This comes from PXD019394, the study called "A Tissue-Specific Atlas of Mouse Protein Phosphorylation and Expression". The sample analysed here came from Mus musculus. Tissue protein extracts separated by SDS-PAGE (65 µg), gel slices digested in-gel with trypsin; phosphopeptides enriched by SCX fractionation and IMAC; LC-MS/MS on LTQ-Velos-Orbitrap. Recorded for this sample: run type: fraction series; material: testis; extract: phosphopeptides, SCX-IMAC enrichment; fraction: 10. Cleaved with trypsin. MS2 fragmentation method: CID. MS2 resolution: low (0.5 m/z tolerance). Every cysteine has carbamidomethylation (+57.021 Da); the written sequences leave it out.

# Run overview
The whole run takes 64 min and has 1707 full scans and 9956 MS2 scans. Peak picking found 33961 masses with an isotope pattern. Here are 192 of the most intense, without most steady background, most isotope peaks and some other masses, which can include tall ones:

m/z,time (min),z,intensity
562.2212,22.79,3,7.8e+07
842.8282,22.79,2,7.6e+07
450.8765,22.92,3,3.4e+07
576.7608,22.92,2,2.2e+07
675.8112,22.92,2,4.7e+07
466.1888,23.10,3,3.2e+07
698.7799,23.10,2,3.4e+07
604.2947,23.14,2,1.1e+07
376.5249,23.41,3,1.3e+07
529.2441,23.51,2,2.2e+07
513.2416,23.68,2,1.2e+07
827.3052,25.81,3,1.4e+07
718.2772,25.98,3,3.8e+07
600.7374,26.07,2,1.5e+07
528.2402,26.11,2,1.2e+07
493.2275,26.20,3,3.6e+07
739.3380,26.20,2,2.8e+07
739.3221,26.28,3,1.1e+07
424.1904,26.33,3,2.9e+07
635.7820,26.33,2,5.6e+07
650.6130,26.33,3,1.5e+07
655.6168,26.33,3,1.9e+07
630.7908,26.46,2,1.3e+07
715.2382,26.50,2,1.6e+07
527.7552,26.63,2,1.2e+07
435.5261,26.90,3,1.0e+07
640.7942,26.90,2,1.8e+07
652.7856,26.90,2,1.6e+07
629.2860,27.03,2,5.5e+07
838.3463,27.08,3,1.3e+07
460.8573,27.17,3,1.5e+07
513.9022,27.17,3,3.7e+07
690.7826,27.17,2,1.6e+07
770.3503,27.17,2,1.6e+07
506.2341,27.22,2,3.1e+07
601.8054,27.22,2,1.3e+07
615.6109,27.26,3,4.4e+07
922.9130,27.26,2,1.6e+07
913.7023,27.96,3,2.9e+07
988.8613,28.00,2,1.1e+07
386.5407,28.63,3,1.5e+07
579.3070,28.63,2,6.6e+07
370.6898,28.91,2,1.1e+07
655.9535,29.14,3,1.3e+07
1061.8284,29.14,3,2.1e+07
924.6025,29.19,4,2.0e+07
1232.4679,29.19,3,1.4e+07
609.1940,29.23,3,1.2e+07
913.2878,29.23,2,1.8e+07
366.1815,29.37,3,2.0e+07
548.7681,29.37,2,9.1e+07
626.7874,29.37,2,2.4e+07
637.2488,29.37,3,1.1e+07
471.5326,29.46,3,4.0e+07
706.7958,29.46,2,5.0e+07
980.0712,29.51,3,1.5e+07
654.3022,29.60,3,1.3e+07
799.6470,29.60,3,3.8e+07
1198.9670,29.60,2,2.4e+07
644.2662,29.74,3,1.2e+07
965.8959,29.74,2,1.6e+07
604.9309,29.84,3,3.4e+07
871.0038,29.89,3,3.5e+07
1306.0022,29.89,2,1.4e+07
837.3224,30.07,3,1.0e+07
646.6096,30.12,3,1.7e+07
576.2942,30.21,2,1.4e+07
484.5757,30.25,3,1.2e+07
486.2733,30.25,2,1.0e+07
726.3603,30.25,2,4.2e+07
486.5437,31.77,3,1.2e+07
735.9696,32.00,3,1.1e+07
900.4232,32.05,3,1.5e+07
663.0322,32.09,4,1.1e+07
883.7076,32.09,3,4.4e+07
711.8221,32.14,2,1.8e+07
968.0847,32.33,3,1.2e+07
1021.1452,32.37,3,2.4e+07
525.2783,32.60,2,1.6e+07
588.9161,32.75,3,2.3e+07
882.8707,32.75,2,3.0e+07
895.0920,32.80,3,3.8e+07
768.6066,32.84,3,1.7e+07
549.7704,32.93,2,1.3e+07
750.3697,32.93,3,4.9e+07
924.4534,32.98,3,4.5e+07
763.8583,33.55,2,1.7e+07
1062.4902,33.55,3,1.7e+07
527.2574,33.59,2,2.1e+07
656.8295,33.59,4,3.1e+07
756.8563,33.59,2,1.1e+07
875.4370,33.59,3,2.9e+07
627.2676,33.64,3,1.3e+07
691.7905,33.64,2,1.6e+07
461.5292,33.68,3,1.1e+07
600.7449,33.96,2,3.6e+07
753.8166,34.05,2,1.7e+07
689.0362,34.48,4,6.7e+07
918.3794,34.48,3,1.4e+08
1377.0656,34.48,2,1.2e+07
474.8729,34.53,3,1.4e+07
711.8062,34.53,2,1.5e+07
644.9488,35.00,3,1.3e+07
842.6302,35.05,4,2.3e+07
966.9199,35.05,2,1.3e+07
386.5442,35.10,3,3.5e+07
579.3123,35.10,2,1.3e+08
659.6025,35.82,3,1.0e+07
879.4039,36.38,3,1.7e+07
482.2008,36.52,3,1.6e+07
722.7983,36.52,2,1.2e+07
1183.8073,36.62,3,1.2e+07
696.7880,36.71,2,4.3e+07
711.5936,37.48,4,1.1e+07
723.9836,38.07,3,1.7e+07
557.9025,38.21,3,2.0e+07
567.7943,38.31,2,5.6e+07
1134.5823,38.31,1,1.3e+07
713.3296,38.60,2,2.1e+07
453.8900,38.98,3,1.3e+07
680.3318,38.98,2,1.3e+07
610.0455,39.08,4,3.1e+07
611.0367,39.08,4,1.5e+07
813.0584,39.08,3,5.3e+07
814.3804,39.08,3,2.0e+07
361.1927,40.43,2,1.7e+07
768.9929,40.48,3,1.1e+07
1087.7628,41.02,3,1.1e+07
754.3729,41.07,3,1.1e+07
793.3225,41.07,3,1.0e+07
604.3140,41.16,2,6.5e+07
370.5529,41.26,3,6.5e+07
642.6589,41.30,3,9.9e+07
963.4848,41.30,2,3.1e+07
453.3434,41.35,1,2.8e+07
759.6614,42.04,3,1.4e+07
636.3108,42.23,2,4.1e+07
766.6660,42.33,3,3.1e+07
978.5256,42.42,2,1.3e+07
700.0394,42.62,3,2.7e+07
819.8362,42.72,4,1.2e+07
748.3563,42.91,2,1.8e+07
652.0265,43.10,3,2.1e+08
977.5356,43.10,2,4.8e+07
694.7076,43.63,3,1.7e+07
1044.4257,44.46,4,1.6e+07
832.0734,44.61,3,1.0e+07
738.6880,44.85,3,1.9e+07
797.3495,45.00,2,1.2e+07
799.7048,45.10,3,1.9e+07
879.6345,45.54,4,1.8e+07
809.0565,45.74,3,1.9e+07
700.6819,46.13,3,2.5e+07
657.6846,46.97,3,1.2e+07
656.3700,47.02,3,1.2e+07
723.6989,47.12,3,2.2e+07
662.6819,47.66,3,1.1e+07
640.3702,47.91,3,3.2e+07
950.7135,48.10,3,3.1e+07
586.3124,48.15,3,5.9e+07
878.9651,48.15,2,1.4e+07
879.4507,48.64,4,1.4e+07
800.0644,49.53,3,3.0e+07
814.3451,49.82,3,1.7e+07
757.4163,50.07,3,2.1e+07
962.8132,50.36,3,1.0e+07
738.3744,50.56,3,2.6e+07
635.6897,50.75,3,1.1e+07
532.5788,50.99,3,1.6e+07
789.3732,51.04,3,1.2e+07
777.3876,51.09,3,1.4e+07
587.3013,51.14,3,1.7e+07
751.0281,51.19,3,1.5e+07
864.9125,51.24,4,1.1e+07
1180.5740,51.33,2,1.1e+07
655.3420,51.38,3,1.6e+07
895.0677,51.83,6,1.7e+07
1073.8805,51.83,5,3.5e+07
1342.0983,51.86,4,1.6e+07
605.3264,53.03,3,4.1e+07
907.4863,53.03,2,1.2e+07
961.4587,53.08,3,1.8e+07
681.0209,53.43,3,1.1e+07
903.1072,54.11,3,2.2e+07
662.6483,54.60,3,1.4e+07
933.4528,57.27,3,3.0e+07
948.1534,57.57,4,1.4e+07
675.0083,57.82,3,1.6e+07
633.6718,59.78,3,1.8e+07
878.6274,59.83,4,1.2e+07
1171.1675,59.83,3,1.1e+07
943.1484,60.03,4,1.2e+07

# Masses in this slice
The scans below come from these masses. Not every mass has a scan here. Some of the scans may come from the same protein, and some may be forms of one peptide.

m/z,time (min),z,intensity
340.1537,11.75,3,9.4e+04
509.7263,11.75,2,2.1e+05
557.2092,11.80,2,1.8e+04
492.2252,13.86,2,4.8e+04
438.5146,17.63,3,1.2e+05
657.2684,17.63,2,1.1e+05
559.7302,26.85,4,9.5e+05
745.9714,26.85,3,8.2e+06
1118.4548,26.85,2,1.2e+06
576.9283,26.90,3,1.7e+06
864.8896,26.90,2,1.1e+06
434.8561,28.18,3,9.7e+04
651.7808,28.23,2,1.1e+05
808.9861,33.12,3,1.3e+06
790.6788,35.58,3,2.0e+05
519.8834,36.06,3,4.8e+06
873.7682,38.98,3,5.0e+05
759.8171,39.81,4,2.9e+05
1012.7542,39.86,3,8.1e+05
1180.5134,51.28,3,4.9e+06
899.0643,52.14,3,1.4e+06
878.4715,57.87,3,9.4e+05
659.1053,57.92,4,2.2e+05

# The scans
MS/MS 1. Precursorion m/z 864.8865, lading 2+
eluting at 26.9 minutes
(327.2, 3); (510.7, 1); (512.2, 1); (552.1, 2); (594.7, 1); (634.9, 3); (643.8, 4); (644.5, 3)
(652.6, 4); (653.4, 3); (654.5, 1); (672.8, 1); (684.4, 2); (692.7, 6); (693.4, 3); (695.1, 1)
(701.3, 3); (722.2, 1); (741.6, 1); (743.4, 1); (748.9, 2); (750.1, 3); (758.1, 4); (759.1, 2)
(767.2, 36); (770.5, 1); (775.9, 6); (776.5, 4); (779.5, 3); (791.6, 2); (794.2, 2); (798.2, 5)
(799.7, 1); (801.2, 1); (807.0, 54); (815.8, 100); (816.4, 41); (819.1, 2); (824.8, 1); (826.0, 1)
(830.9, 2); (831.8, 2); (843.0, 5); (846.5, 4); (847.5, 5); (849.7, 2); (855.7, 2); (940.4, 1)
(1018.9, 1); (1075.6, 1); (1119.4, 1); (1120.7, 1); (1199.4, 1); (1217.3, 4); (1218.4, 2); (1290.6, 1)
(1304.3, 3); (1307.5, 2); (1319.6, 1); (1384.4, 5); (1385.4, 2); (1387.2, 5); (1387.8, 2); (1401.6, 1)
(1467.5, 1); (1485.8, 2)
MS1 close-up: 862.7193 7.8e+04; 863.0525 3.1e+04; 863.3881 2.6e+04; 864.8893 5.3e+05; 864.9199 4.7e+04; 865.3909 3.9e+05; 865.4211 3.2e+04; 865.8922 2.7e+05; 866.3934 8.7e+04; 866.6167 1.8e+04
Best candidate: TKDS[Phospho]PTPLGGGRAS[Phospho]PK [likely, 75%]; alternatively TKDS[Phospho]PT[Phospho]PLGGGRASPK [long shot, 20%]
Source protein: RIMS-binding protein 3 (Rimbp3, Q3V0F0)
Peaks accounted for (first sequence): 1217.3 y12; 1384.4 y13; 692.7 y13^2; 750.1 y14^2; 807.0 b7; 1119.4 y12-H3PO4; 643.8 y13-H3PO4^2; 701.3 y14-H3PO4^2; 1387.2 b14-H3PO4; 815.8 p-H3PO4^2; 855.7 p-H2O^2; 1218.4 y12 M+1; 1385.4 y13 M+1

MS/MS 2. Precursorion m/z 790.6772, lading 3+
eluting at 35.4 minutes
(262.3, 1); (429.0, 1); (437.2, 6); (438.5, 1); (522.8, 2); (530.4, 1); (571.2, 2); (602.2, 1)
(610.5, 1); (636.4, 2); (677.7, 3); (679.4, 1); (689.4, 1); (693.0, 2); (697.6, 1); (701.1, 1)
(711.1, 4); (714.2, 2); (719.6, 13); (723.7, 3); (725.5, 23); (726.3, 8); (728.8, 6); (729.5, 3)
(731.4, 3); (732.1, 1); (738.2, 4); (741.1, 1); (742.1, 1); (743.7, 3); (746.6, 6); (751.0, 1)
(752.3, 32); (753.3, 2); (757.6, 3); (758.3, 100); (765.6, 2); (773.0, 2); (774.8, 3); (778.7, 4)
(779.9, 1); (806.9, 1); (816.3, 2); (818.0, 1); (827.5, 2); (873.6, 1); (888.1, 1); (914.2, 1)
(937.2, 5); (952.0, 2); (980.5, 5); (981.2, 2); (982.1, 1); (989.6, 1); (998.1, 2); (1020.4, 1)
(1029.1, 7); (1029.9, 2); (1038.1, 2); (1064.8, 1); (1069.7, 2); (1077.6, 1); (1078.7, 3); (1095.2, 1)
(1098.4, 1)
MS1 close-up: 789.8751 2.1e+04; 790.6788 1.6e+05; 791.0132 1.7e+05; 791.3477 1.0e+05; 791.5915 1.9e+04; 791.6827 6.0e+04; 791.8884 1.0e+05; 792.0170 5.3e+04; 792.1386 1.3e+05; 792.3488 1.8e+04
Best candidate: SKS[Phospho]DSDTLSVETS[Phospho]PSSVATRR [toss-up, 50%]; alternatively S[Phospho]KSDSDTLSVETS[Phospho]PSSVATRR [long shot, 30%]; alternatively SKS[Phospho]DSDTLSVET[Phospho]SPSSVATRR [long shot, 5%]
Source protein: DNA (cytosine-5)-methyltransferase 1 (Dnmt1, P13864)
Peaks accounted for (first sequence): 437.2 y8^2; 571.2 y10^2; 728.8 y13^2; 937.2 y17^2; 1029.1 y19-H3PO4^2; 758.3 p-H3PO4^3

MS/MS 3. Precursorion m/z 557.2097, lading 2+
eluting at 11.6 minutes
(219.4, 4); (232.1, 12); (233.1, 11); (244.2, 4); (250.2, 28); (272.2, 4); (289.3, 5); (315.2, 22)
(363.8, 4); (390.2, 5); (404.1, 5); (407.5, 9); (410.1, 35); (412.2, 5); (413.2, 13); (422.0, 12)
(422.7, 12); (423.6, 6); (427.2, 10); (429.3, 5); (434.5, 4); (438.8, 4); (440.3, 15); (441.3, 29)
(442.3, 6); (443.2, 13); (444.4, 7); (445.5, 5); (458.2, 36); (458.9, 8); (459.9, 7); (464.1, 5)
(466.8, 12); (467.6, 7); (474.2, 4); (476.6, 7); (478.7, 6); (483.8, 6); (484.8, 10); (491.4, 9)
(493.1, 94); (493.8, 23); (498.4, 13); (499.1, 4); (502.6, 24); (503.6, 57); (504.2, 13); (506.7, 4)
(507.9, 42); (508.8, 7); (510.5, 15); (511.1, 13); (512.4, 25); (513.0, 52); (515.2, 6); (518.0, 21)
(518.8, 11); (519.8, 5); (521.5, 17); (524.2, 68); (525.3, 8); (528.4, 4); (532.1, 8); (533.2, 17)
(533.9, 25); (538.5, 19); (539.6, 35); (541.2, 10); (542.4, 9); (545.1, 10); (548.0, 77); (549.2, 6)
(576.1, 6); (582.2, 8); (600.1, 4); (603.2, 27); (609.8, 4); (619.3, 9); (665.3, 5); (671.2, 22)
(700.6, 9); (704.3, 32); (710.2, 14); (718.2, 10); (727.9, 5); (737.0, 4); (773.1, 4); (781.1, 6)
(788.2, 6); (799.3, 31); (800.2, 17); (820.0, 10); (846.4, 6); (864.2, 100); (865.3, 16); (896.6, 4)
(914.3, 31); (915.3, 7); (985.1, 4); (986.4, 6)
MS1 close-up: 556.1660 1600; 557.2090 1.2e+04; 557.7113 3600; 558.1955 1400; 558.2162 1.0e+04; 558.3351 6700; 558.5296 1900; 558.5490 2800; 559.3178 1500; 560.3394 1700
Best candidate: GAADKCTCCA [near certain, 99%]
Source protein: Metallothionein-1 (Mt1, P02802)
Peaks accounted for: 250.2 y2; 410.1 y3; 511.1 y4; 671.2 y5; 799.3 y6; 914.3 y7; 315.2 b4; 443.2 b5; 603.2 b6; 704.3 b7; 864.2 b8; 232.1 y2-H2O; 846.4 b8-H2O; 493.1 y8^2 or y4-H2O; 548.0 p-H2O^2; 800.2 y6 M+1; 865.3 b8 M+1; 915.3 y7 M+1

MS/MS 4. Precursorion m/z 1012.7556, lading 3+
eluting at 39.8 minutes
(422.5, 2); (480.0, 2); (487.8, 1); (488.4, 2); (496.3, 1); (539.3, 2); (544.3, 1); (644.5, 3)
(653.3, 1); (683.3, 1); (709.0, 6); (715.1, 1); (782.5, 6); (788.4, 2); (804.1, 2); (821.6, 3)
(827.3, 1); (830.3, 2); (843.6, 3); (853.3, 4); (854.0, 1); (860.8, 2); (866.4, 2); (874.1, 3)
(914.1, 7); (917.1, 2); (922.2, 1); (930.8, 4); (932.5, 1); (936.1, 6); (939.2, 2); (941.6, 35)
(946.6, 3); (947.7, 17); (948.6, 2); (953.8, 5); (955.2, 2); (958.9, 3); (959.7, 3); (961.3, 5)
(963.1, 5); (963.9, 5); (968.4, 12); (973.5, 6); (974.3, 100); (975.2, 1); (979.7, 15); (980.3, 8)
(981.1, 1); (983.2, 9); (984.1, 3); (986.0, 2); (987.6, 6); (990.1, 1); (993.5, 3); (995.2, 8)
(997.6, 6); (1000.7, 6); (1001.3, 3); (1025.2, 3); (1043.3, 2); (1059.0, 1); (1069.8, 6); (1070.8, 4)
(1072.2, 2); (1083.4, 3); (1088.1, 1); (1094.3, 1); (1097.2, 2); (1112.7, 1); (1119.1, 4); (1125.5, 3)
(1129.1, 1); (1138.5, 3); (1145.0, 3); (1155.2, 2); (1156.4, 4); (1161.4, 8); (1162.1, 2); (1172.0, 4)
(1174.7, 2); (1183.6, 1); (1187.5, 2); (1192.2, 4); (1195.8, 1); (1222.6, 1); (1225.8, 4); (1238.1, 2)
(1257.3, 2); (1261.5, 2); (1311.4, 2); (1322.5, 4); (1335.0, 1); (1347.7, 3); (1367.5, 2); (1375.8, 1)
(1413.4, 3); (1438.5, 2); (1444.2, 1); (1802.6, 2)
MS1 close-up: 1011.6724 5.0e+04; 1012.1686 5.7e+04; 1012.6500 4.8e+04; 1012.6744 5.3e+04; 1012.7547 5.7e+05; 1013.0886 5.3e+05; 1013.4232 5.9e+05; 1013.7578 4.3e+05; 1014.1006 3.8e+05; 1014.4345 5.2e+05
Best candidate: EREAANEAGDS[Phospho]S[Phospho]QDEAEEDVKQITVR [near certain, 99%]
Source protein: DNA-directed RNA polymerase III subunit RPC5 (Polr3e, Q9CZT4)
Peaks accounted for: 843.6 y7; 644.5 y11^2; 709.0 y12^2; 830.3 y14^2; 914.1 y15^2; 997.6 y16^2; 1083.4 y18^2; 1119.1 y19^2; 1043.3 b10; 941.6 y8-NH3; 853.3 b8-H2O

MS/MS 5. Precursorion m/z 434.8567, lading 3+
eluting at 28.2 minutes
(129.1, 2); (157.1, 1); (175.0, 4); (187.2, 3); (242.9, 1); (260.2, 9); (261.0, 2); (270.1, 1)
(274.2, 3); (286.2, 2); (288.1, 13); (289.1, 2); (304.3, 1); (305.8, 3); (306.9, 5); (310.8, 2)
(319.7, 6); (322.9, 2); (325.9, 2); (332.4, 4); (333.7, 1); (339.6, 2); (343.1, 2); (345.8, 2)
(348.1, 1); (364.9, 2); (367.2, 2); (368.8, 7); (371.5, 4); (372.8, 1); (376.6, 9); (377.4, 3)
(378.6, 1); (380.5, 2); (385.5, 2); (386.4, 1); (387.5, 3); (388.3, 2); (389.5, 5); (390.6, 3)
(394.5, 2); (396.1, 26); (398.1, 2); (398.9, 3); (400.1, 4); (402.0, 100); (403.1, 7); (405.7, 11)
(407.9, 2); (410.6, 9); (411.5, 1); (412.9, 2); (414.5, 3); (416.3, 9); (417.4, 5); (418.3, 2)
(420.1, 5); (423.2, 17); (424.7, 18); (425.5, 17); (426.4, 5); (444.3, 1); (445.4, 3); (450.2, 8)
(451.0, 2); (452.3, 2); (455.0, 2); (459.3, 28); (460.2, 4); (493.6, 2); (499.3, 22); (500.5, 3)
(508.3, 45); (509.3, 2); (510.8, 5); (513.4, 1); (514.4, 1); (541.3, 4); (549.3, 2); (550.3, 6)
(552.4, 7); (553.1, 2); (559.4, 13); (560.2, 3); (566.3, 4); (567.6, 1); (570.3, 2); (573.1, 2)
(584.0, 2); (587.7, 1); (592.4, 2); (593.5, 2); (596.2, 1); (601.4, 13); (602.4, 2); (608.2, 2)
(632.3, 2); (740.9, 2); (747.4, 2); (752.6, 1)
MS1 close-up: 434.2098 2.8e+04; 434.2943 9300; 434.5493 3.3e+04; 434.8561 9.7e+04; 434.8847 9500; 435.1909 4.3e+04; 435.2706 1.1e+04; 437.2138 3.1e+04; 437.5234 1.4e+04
Best candidate: TWS[Phospho]PTTCGGKK [very likely, 90%]
Source protein: SH2 domain-containing adapter protein B (Shb, Q6PD21)
Peaks accounted for: 549.3 y5; 376.6 y7^2; 424.7 y8^2; 508.3 y9^2; 601.4 y10^2; 288.1 b2; 455.0 b3; 459.3 y9-H3PO4^2; 499.3 y9-H2O^2; 260.2 a2; 402.0 p-H3PO4^3

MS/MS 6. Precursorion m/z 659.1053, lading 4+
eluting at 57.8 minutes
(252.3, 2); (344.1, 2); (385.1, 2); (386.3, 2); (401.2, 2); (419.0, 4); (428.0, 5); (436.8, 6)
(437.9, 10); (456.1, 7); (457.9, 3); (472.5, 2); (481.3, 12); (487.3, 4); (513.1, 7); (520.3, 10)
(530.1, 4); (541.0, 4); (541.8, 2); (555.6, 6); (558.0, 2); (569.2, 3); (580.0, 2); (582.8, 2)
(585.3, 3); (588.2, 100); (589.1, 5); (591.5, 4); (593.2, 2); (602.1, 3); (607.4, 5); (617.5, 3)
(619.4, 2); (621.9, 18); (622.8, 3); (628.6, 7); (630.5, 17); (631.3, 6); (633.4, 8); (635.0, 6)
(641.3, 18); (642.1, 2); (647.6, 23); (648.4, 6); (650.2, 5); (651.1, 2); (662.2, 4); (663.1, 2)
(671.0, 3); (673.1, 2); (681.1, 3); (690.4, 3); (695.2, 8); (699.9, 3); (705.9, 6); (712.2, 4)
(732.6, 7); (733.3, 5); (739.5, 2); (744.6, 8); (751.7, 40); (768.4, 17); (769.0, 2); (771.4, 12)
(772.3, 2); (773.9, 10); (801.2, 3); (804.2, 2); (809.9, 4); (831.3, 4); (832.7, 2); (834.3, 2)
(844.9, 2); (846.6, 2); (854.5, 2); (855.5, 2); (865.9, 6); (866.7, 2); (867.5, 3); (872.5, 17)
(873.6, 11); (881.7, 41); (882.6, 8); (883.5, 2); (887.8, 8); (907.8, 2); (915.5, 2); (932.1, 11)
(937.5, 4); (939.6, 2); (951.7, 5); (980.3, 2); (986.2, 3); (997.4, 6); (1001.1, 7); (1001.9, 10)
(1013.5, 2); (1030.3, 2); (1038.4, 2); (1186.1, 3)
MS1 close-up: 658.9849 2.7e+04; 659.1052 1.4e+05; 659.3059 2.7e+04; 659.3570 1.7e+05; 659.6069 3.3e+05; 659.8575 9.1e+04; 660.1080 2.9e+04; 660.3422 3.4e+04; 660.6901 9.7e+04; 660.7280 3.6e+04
Best candidate: GEKPFVLTPELS[Phospho]PGKLQVLPFEK [near certain, 99%]
Source protein: Mdm2-binding protein (Mtbp, Q8BJS8)
Peaks accounted for: 520.3 y4; 633.4 y5; 732.6 y6; 768.4 y13^2; 881.7 y15^2; 588.2 y15^3; 932.1 y16^2; 621.9 y16^3; 773.9 y20^3; 771.4 b7; 872.5 b8; 887.8 b16^2; 1001.1 b18^2; 939.6 y17-H3PO4^2; 630.5 a6; 641.3 b6-NH3 or b12-H3PO4^2; 772.3 b7 M+1; 873.6 b8 M+1

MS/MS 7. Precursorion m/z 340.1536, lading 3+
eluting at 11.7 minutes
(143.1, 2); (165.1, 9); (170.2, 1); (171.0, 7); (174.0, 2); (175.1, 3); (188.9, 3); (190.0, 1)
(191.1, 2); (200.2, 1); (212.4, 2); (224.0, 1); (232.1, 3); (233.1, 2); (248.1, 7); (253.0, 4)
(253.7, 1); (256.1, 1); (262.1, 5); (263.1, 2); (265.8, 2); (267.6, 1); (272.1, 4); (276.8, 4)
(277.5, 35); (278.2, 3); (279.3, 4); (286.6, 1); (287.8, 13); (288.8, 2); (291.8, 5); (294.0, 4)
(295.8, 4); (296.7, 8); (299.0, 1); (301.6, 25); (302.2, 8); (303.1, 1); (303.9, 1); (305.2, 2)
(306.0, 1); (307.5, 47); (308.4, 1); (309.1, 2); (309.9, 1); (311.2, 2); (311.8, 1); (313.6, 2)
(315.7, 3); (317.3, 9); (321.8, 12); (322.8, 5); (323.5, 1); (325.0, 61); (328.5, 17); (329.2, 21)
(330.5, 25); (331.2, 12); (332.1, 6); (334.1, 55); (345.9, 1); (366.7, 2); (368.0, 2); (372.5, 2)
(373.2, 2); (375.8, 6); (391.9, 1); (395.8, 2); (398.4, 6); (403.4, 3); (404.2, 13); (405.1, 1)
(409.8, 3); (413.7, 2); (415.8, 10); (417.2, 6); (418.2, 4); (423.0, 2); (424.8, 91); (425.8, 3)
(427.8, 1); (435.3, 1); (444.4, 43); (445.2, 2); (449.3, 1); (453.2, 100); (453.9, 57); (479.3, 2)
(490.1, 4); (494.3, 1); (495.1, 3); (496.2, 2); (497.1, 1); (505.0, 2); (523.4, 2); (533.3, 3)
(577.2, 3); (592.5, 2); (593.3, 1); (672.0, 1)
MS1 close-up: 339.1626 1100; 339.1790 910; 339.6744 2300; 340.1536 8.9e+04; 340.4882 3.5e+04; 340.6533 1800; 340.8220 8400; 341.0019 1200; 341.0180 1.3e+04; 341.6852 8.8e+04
Best candidate: LGSQHS[Phospho]PGR [near certain, 98%]
Source protein: Abl interactor 1 (Abi1, Q8CBW3)
Peaks accounted for: 175.1 y1; 232.1 y2; 329.2 y3; 165.1 y3^2; 317.3 y5^2; 424.8 y7^2; 453.2 y8^2; 171.0 b2; 523.4 b5; 415.8 y7-H2O^2; 404.2 y8-H3PO4^2; 143.1 a2; 307.5 p-H3PO4^3; 334.1 p-H2O^3

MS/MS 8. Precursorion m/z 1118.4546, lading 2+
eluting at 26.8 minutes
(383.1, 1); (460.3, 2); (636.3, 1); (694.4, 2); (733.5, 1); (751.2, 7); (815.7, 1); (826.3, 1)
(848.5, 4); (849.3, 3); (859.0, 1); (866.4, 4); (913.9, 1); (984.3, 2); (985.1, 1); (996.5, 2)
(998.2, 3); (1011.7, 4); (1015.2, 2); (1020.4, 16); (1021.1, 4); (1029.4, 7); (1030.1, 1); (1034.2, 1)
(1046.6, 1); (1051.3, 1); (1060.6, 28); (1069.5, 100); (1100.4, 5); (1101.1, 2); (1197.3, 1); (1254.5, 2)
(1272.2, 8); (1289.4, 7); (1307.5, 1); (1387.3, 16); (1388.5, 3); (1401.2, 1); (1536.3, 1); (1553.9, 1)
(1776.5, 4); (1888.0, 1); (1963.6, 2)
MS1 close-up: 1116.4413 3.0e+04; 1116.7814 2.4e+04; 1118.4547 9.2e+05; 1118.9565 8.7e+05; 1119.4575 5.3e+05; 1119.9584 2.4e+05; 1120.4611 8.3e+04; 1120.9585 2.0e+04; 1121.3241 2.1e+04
Best candidate: VAAAAGSGPS[Phospho]PPCS[Phospho]PGHDRER [very likely, 90%]
Source protein: Phosphatidylinositol 4-kinase type 2-alpha (Pi4k2a, Q2TBE6)
Peaks accounted for: 866.4 y7; 1387.3 y11; 998.2 y18^2; 1776.5 b18; 1289.4 y11-H3PO4; 984.3 y19-H3PO4^2; 1020.4 y20-H3PO4^2; 848.5 b11-H3PO4; 1963.6 b20-H3PO4; 1272.2 b14-H3PO4 or y10-H2O; 1069.5 p-H3PO4^2; 1388.5 y11 M+1

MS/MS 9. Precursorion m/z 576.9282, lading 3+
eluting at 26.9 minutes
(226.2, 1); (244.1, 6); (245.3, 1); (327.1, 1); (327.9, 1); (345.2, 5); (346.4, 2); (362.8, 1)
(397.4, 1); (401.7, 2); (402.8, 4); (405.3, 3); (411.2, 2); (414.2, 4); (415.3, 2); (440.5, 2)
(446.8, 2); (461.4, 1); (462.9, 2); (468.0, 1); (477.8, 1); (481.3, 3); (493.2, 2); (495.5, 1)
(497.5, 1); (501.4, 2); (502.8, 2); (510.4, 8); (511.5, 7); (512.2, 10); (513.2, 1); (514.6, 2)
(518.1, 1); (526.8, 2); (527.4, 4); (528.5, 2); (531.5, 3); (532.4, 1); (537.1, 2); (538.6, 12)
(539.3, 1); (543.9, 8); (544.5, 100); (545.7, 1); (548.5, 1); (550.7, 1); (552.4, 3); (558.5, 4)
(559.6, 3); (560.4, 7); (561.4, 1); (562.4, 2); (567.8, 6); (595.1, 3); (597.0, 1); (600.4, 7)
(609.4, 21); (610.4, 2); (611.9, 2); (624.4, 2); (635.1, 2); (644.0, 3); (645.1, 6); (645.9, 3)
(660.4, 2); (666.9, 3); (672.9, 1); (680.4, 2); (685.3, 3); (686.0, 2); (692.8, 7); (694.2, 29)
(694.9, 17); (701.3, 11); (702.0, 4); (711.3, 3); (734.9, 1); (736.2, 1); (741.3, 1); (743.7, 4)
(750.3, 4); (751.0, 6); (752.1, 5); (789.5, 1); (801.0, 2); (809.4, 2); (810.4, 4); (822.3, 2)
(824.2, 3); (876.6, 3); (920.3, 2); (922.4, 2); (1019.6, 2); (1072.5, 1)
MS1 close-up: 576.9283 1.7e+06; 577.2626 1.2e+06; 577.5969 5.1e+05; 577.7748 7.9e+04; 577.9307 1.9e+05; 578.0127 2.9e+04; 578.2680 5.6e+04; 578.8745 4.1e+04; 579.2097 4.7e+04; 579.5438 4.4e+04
Best candidate: TKDS[Phospho]PTPLGGGRAS[Phospho]PK [very likely, 90%]; alternatively TKDSPT[Phospho]PLGGGRAS[Phospho]PK [long shot, 10%]
Source protein: RIMS-binding protein 3 (Rimbp3, Q3V0F0)
Peaks accounted for (first sequence): 244.1 y2; 411.2 y3; 809.4 y8; 405.3 y8^2; 510.4 y10^2; 692.8 y13^2; 750.3 y14^2; 345.2 b3; 512.2 b4; 711.3 y8-H3PO4; 560.4 y12-H3PO4^2; 701.3 y14-H3PO4^2; 414.2 b4-H3PO4; 694.2 b14-H3PO4^2; 609.4 y12^2 or b5; 544.5 p-H3PO4^3; 513.2 b4 M+1

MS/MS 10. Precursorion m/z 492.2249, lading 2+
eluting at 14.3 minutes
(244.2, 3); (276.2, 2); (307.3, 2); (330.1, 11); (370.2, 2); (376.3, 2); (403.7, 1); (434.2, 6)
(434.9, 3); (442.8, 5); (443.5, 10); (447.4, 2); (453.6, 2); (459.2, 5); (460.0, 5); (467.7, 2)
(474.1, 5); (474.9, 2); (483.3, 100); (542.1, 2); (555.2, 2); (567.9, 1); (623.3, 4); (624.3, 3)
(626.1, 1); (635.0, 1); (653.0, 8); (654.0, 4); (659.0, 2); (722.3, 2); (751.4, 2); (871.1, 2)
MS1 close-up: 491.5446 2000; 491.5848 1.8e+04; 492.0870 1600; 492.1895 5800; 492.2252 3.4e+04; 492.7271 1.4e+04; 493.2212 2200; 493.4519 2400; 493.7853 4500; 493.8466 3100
Best candidate: EDLS[Phospho]KSPK [likely, 80%]; alternatively EDLSKS[Phospho]PK [long shot, 15%]
Source protein: Rho guanine nucleotide exchange factor 7 (Arhgef7, Q9ES28)
Peaks accounted for (first sequence): 244.2 y2; 459.2 y4; 653.0 b5; 555.2 b5-H3PO4; 330.1 a3; 443.5 p-H3PO4^2; 483.3 p-H2O^2; 654.0 b5 M+1

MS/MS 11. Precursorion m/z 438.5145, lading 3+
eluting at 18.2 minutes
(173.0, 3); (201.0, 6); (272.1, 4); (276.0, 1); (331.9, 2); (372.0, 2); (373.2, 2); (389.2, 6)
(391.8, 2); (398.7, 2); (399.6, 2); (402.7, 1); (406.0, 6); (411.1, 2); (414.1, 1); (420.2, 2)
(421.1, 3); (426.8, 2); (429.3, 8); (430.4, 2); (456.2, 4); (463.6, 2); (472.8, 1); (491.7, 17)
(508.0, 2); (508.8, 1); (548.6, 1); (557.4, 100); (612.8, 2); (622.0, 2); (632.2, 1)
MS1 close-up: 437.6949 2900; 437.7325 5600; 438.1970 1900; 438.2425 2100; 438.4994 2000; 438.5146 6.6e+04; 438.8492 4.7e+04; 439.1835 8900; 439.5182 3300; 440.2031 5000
Best candidate: AEMADSNRS[Phospho]PR [very likely, 90%]; alternatively AEMADS[Phospho]NRSPR [long shot, 10%]
Source protein: DNA (cytosine-5)-methyltransferase 1 (Dnmt1, P13864)
Peaks accounted for (first sequence): 272.1 y2; 456.2 y7^2; 491.7 y8^2; 557.4 y9^2; 622.0 y10^2; 201.0 b2; 421.1 y3-H2O; 429.3 b8-H2O^2; 173.0 a2

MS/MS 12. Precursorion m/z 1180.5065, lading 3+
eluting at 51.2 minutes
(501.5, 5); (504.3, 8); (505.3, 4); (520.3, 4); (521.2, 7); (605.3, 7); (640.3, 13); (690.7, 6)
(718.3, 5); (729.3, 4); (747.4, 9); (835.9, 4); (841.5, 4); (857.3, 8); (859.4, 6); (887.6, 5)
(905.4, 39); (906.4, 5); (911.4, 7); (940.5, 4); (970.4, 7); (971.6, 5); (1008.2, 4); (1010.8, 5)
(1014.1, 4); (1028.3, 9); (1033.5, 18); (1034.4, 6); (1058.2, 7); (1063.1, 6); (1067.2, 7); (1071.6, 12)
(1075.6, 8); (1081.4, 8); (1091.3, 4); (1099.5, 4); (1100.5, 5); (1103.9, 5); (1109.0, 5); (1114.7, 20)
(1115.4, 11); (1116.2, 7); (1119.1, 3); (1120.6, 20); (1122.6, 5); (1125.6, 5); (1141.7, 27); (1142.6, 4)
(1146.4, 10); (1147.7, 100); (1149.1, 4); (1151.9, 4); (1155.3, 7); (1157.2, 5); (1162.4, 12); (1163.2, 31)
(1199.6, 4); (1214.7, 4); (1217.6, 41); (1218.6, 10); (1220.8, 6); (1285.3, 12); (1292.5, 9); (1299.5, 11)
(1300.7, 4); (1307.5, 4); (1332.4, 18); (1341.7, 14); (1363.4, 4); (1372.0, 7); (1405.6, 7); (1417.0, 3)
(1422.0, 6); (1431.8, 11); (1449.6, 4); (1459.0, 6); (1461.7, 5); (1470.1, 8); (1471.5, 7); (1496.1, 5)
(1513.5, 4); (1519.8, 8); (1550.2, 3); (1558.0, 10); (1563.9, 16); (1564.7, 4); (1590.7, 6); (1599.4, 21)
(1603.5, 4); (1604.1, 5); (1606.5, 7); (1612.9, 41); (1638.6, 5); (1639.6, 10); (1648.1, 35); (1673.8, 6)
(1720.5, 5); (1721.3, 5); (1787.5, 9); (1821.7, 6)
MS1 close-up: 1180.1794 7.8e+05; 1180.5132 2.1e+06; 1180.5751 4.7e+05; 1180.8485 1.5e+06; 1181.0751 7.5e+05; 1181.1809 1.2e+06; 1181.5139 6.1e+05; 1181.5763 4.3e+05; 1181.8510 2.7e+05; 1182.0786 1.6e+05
Best candidate: VVKPT[Phospho]PIADHDS[Phospho]ESDDEEDSLELQEVWAPK with an M+1 precursor [likely, 65%]; alternatively VVKPT[Phospho]PIADHDSES[Phospho]DDEEDSLELQEVWAPK with an M+1 precursor [long shot, 20%]; alternatively VVKPTPIADHDS[Phospho]ES[Phospho]DDEEDSLELQEVWAPK with an M+1 precursor [long shot, 10%]
Source protein: F-box only protein 38 (Fbxo38, Q8BMI0)
Peaks accounted for (first sequence): 729.3 y6; 857.3 y7; 970.4 y8; 1099.5 y9; 1299.5 y11; 605.3 b5; 1063.1 b18^2; 747.4 b19^3; 1285.3 b22^2; 1341.7 b23^2; 1405.6 b24^2; 1470.1 b25^2; 1519.8 b26^2; 1612.9 b27^2; 1075.6 b27^3; 1014.1 b18-H3PO4^2; 1115.4 b20-H3PO4^2; 1292.5 b23-H3PO4^2; 1332.4 b23-H2O^2; 1563.9 b27-H3PO4^2; 1599.4 b28-H3PO4^2; 1071.6 b19-H3PO4^2 or y27^3; 1120.6 b19^2 or b10-H2O; 1558.0 y26^2 or y27-H3PO4^2; 1639.6 b28-H2O^2 or b28-NH3^2; 1648.1 b28^2 or b29-H3PO4^2; 1147.7 p-H3PO4^3; 971.6 y8 M+1; 1300.7 y11 M+1

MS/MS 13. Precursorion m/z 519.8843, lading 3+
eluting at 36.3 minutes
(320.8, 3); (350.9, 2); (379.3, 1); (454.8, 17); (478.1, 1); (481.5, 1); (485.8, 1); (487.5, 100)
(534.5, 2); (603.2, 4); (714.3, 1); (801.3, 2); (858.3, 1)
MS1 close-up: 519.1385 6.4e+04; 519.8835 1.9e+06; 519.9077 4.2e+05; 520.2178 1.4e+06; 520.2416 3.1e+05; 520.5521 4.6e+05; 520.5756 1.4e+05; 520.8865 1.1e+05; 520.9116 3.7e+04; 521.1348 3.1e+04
Best candidate: [Gln->pyro-Glu]-QGT[Phospho]PVPASGPAAAY[Phospho]K [likely, 80%]; alternatively [Gln->pyro-Glu]-QGTPVPAS[Phospho]GPAAAY[Phospho]K [long shot, 5%]
Source protein: Voltage-dependent R-type calcium channel subunit alpha-1E (Cacna1e, Q61290)
Peaks accounted for (first sequence): 603.2 y5; 714.3 b7; 801.3 b8; 858.3 b9; 487.5 p-H3PO4^3

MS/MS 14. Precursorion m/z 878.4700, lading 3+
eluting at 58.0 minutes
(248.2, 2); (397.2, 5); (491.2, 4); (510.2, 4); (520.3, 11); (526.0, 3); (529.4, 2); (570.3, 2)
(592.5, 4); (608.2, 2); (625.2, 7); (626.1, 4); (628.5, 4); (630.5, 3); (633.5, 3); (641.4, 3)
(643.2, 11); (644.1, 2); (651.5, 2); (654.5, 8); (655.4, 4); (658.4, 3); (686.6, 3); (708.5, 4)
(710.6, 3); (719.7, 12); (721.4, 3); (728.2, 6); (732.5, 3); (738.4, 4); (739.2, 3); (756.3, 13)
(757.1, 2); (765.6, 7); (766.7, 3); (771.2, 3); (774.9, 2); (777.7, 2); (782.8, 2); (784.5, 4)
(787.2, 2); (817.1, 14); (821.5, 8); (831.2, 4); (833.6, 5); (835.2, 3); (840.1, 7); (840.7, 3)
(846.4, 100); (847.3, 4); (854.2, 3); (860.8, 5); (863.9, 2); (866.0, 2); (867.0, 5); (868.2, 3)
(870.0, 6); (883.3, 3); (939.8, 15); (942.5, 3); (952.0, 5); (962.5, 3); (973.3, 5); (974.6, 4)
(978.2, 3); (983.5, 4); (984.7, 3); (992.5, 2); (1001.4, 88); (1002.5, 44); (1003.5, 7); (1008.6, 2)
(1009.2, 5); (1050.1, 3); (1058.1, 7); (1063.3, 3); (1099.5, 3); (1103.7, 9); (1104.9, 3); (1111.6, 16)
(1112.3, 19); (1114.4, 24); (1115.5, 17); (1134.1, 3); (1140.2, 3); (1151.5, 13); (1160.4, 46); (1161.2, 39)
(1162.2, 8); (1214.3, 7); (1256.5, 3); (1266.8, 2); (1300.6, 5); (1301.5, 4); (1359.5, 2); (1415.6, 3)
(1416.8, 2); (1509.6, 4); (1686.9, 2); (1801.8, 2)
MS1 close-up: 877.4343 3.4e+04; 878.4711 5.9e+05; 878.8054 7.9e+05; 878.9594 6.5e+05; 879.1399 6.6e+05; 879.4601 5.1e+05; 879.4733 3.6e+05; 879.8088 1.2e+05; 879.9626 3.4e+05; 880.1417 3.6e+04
Same neutral mass as scan 6, at another charge and at about the same time. The peaks in common include that scan's b18^2, y4, y5 and y6.
Best candidate: GEKPFVLTPELS[Phospho]PGKLQVLPFEK [likely, 80%]; alternatively GEKPFVLT[Phospho]PELSPGKLQVLPFEK [long shot, 15%]
Source protein: Mdm2-binding protein (Mtbp, Q8BJS8)
Peaks accounted for (first sequence): 520.3 y4; 633.5 y5; 732.5 y6; 628.5 y11^2; 1111.6 y19^2; 1160.4 y20^2; 658.4 b6; 738.4 b13^2; 1001.4 b18^2; 719.7 y13-H3PO4^2; 939.8 y17-H3PO4^2; 1008.6 b19-H3PO4^2; 1151.5 y20-H2O^2 or y20-NH3^2

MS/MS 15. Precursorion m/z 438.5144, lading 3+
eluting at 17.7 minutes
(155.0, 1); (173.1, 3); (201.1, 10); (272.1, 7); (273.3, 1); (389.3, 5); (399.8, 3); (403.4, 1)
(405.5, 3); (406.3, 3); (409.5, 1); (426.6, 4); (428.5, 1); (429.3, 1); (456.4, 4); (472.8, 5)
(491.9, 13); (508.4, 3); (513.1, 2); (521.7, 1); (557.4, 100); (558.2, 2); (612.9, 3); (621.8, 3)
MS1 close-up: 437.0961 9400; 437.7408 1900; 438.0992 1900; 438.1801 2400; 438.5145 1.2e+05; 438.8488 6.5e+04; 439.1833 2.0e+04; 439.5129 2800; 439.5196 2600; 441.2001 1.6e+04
Same precursor as scan 11. Recurring here: scan 11's b2, y2, y7^2, y8^2, y9^2 and y10^2.
Best candidate: AEMADSNRS[Phospho]PR [very likely, 85%]; alternatively AEMADS[Phospho]NRSPR [long shot, 15%]
Source protein: DNA (cytosine-5)-methyltransferase 1 (Dnmt1, P13864)
Peaks accounted for (first sequence): 272.1 y2; 456.4 y7^2; 491.9 y8^2; 557.4 y9^2; 621.8 y10^2; 201.1 b2; 508.4 y9-H3PO4^2; 612.9 y10-H2O^2; 472.8 b9-H3PO4^2; 173.1 a2

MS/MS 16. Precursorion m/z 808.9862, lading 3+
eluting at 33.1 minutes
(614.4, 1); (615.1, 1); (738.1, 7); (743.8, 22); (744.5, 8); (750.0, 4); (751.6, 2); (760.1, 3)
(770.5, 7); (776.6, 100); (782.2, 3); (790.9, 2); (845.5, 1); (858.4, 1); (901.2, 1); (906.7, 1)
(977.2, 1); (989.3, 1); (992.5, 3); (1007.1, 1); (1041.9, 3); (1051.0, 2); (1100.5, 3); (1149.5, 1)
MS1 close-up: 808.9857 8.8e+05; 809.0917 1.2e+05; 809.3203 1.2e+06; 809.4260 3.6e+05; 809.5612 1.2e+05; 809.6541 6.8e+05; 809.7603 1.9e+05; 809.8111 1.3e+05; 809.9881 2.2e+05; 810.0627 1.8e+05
Best candidate: RADSES[Phospho]EEDEQES[Phospho]EEVRLK [long shot, 20%]; alternatively RADS[Phospho]ESEEDEQES[Phospho]EEVRLK [long shot, 20%]; alternatively RADS[Phospho]ES[Phospho]EEDEQESEEVRLK [long shot, 15%]
Source protein: Splicing factor C9orf78 homolog (Q3TQI7), if the peptide is right
Peaks accounted for (first sequence): 1041.9 y16^2; 776.6 p-H3PO4^3

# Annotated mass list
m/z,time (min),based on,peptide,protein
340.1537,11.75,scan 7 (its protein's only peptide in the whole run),LGSQHS[Phospho]PGR,Abi1 (rests on one peptide)
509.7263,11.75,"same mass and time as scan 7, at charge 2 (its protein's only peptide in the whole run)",LGSQHS[Phospho]PGR,Abi1 (rests on one peptide)
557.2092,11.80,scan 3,GAADKCTCCA,Mt1
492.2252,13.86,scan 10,EDLS[Phospho]KSPK (site uncertain),Arhgef7
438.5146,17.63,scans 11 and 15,AEMADSNRS[Phospho]PR (site uncertain),Dnmt1
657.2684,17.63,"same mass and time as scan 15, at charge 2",AEMADSNRS[Phospho]PR (site uncertain),Dnmt1
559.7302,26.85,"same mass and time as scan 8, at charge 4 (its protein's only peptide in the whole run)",VAAAAGSGPS[Phospho]PPCS[Phospho]PGHDRER,Pi4k2a (rests on one peptide)
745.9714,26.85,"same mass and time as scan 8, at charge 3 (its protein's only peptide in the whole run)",VAAAAGSGPS[Phospho]PPCS[Phospho]PGHDRER,Pi4k2a (rests on one peptide)
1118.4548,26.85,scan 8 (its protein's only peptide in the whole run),VAAAAGSGPS[Phospho]PPCS[Phospho]PGHDRER,Pi4k2a (rests on one peptide)
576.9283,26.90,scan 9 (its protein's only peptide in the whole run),TKDS[Phospho]PTPLGGGRAS[Phospho]PK (site uncertain),Rimbp3 (rests on one peptide)
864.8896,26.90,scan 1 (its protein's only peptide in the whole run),TKDS[Phospho]PTPLGGGRAS[Phospho]PK (site uncertain),Rimbp3 (rests on one peptide)
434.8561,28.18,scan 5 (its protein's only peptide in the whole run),TWS[Phospho]PTTCGGKK,Shb (rests on one peptide)
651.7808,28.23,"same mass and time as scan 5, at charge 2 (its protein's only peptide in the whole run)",TWS[Phospho]PTTCGGKK,Shb (rests on one peptide)
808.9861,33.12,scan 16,RADSES[Phospho]EEDEQES[Phospho]EEVRLK (only a guess),"Splicing factor C9orf78 homolog (Q3TQI7), if the peptide is right"
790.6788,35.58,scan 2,SKS[Phospho]DSDTLSVETS[Phospho]PSSVATRR (site uncertain),Dnmt1
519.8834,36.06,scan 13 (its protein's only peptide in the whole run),[Gln->pyro-Glu]-QGT[Phospho]PVPASGPAAAY[Phospho]K (site uncertain),Cacna1e (rests on one peptide)
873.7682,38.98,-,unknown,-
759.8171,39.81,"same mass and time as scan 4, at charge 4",EREAANEAGDS[Phospho]S[Phospho]QDEAEEDVKQITVR,Polr3e
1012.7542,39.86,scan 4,EREAANEAGDS[Phospho]S[Phospho]QDEAEEDVKQITVR,Polr3e
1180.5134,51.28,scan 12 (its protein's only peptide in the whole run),VVKPT[Phospho]PIADHDS[Phospho]ESDDEEDSLELQEVWAPK with an M+1 precursor (site uncertain),Fbxo38 (rests on one peptide)
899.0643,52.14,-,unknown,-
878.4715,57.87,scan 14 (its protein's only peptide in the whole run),GEKPFVLTPELS[Phospho]PGKLQVLPFEK (site uncertain),Mtbp (rests on one peptide)
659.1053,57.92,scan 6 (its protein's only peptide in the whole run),GEKPFVLTPELS[Phospho]PGKLQVLPFEK,Mtbp (rests on one peptide)

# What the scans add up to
- Scans 2, 11 and 15: 2 peptides of DNA (cytosine-5)-methyltransferase 1 (Dnmt1, P13864). These scans cover residues 117-127 and 138-158 of its 1620 residues.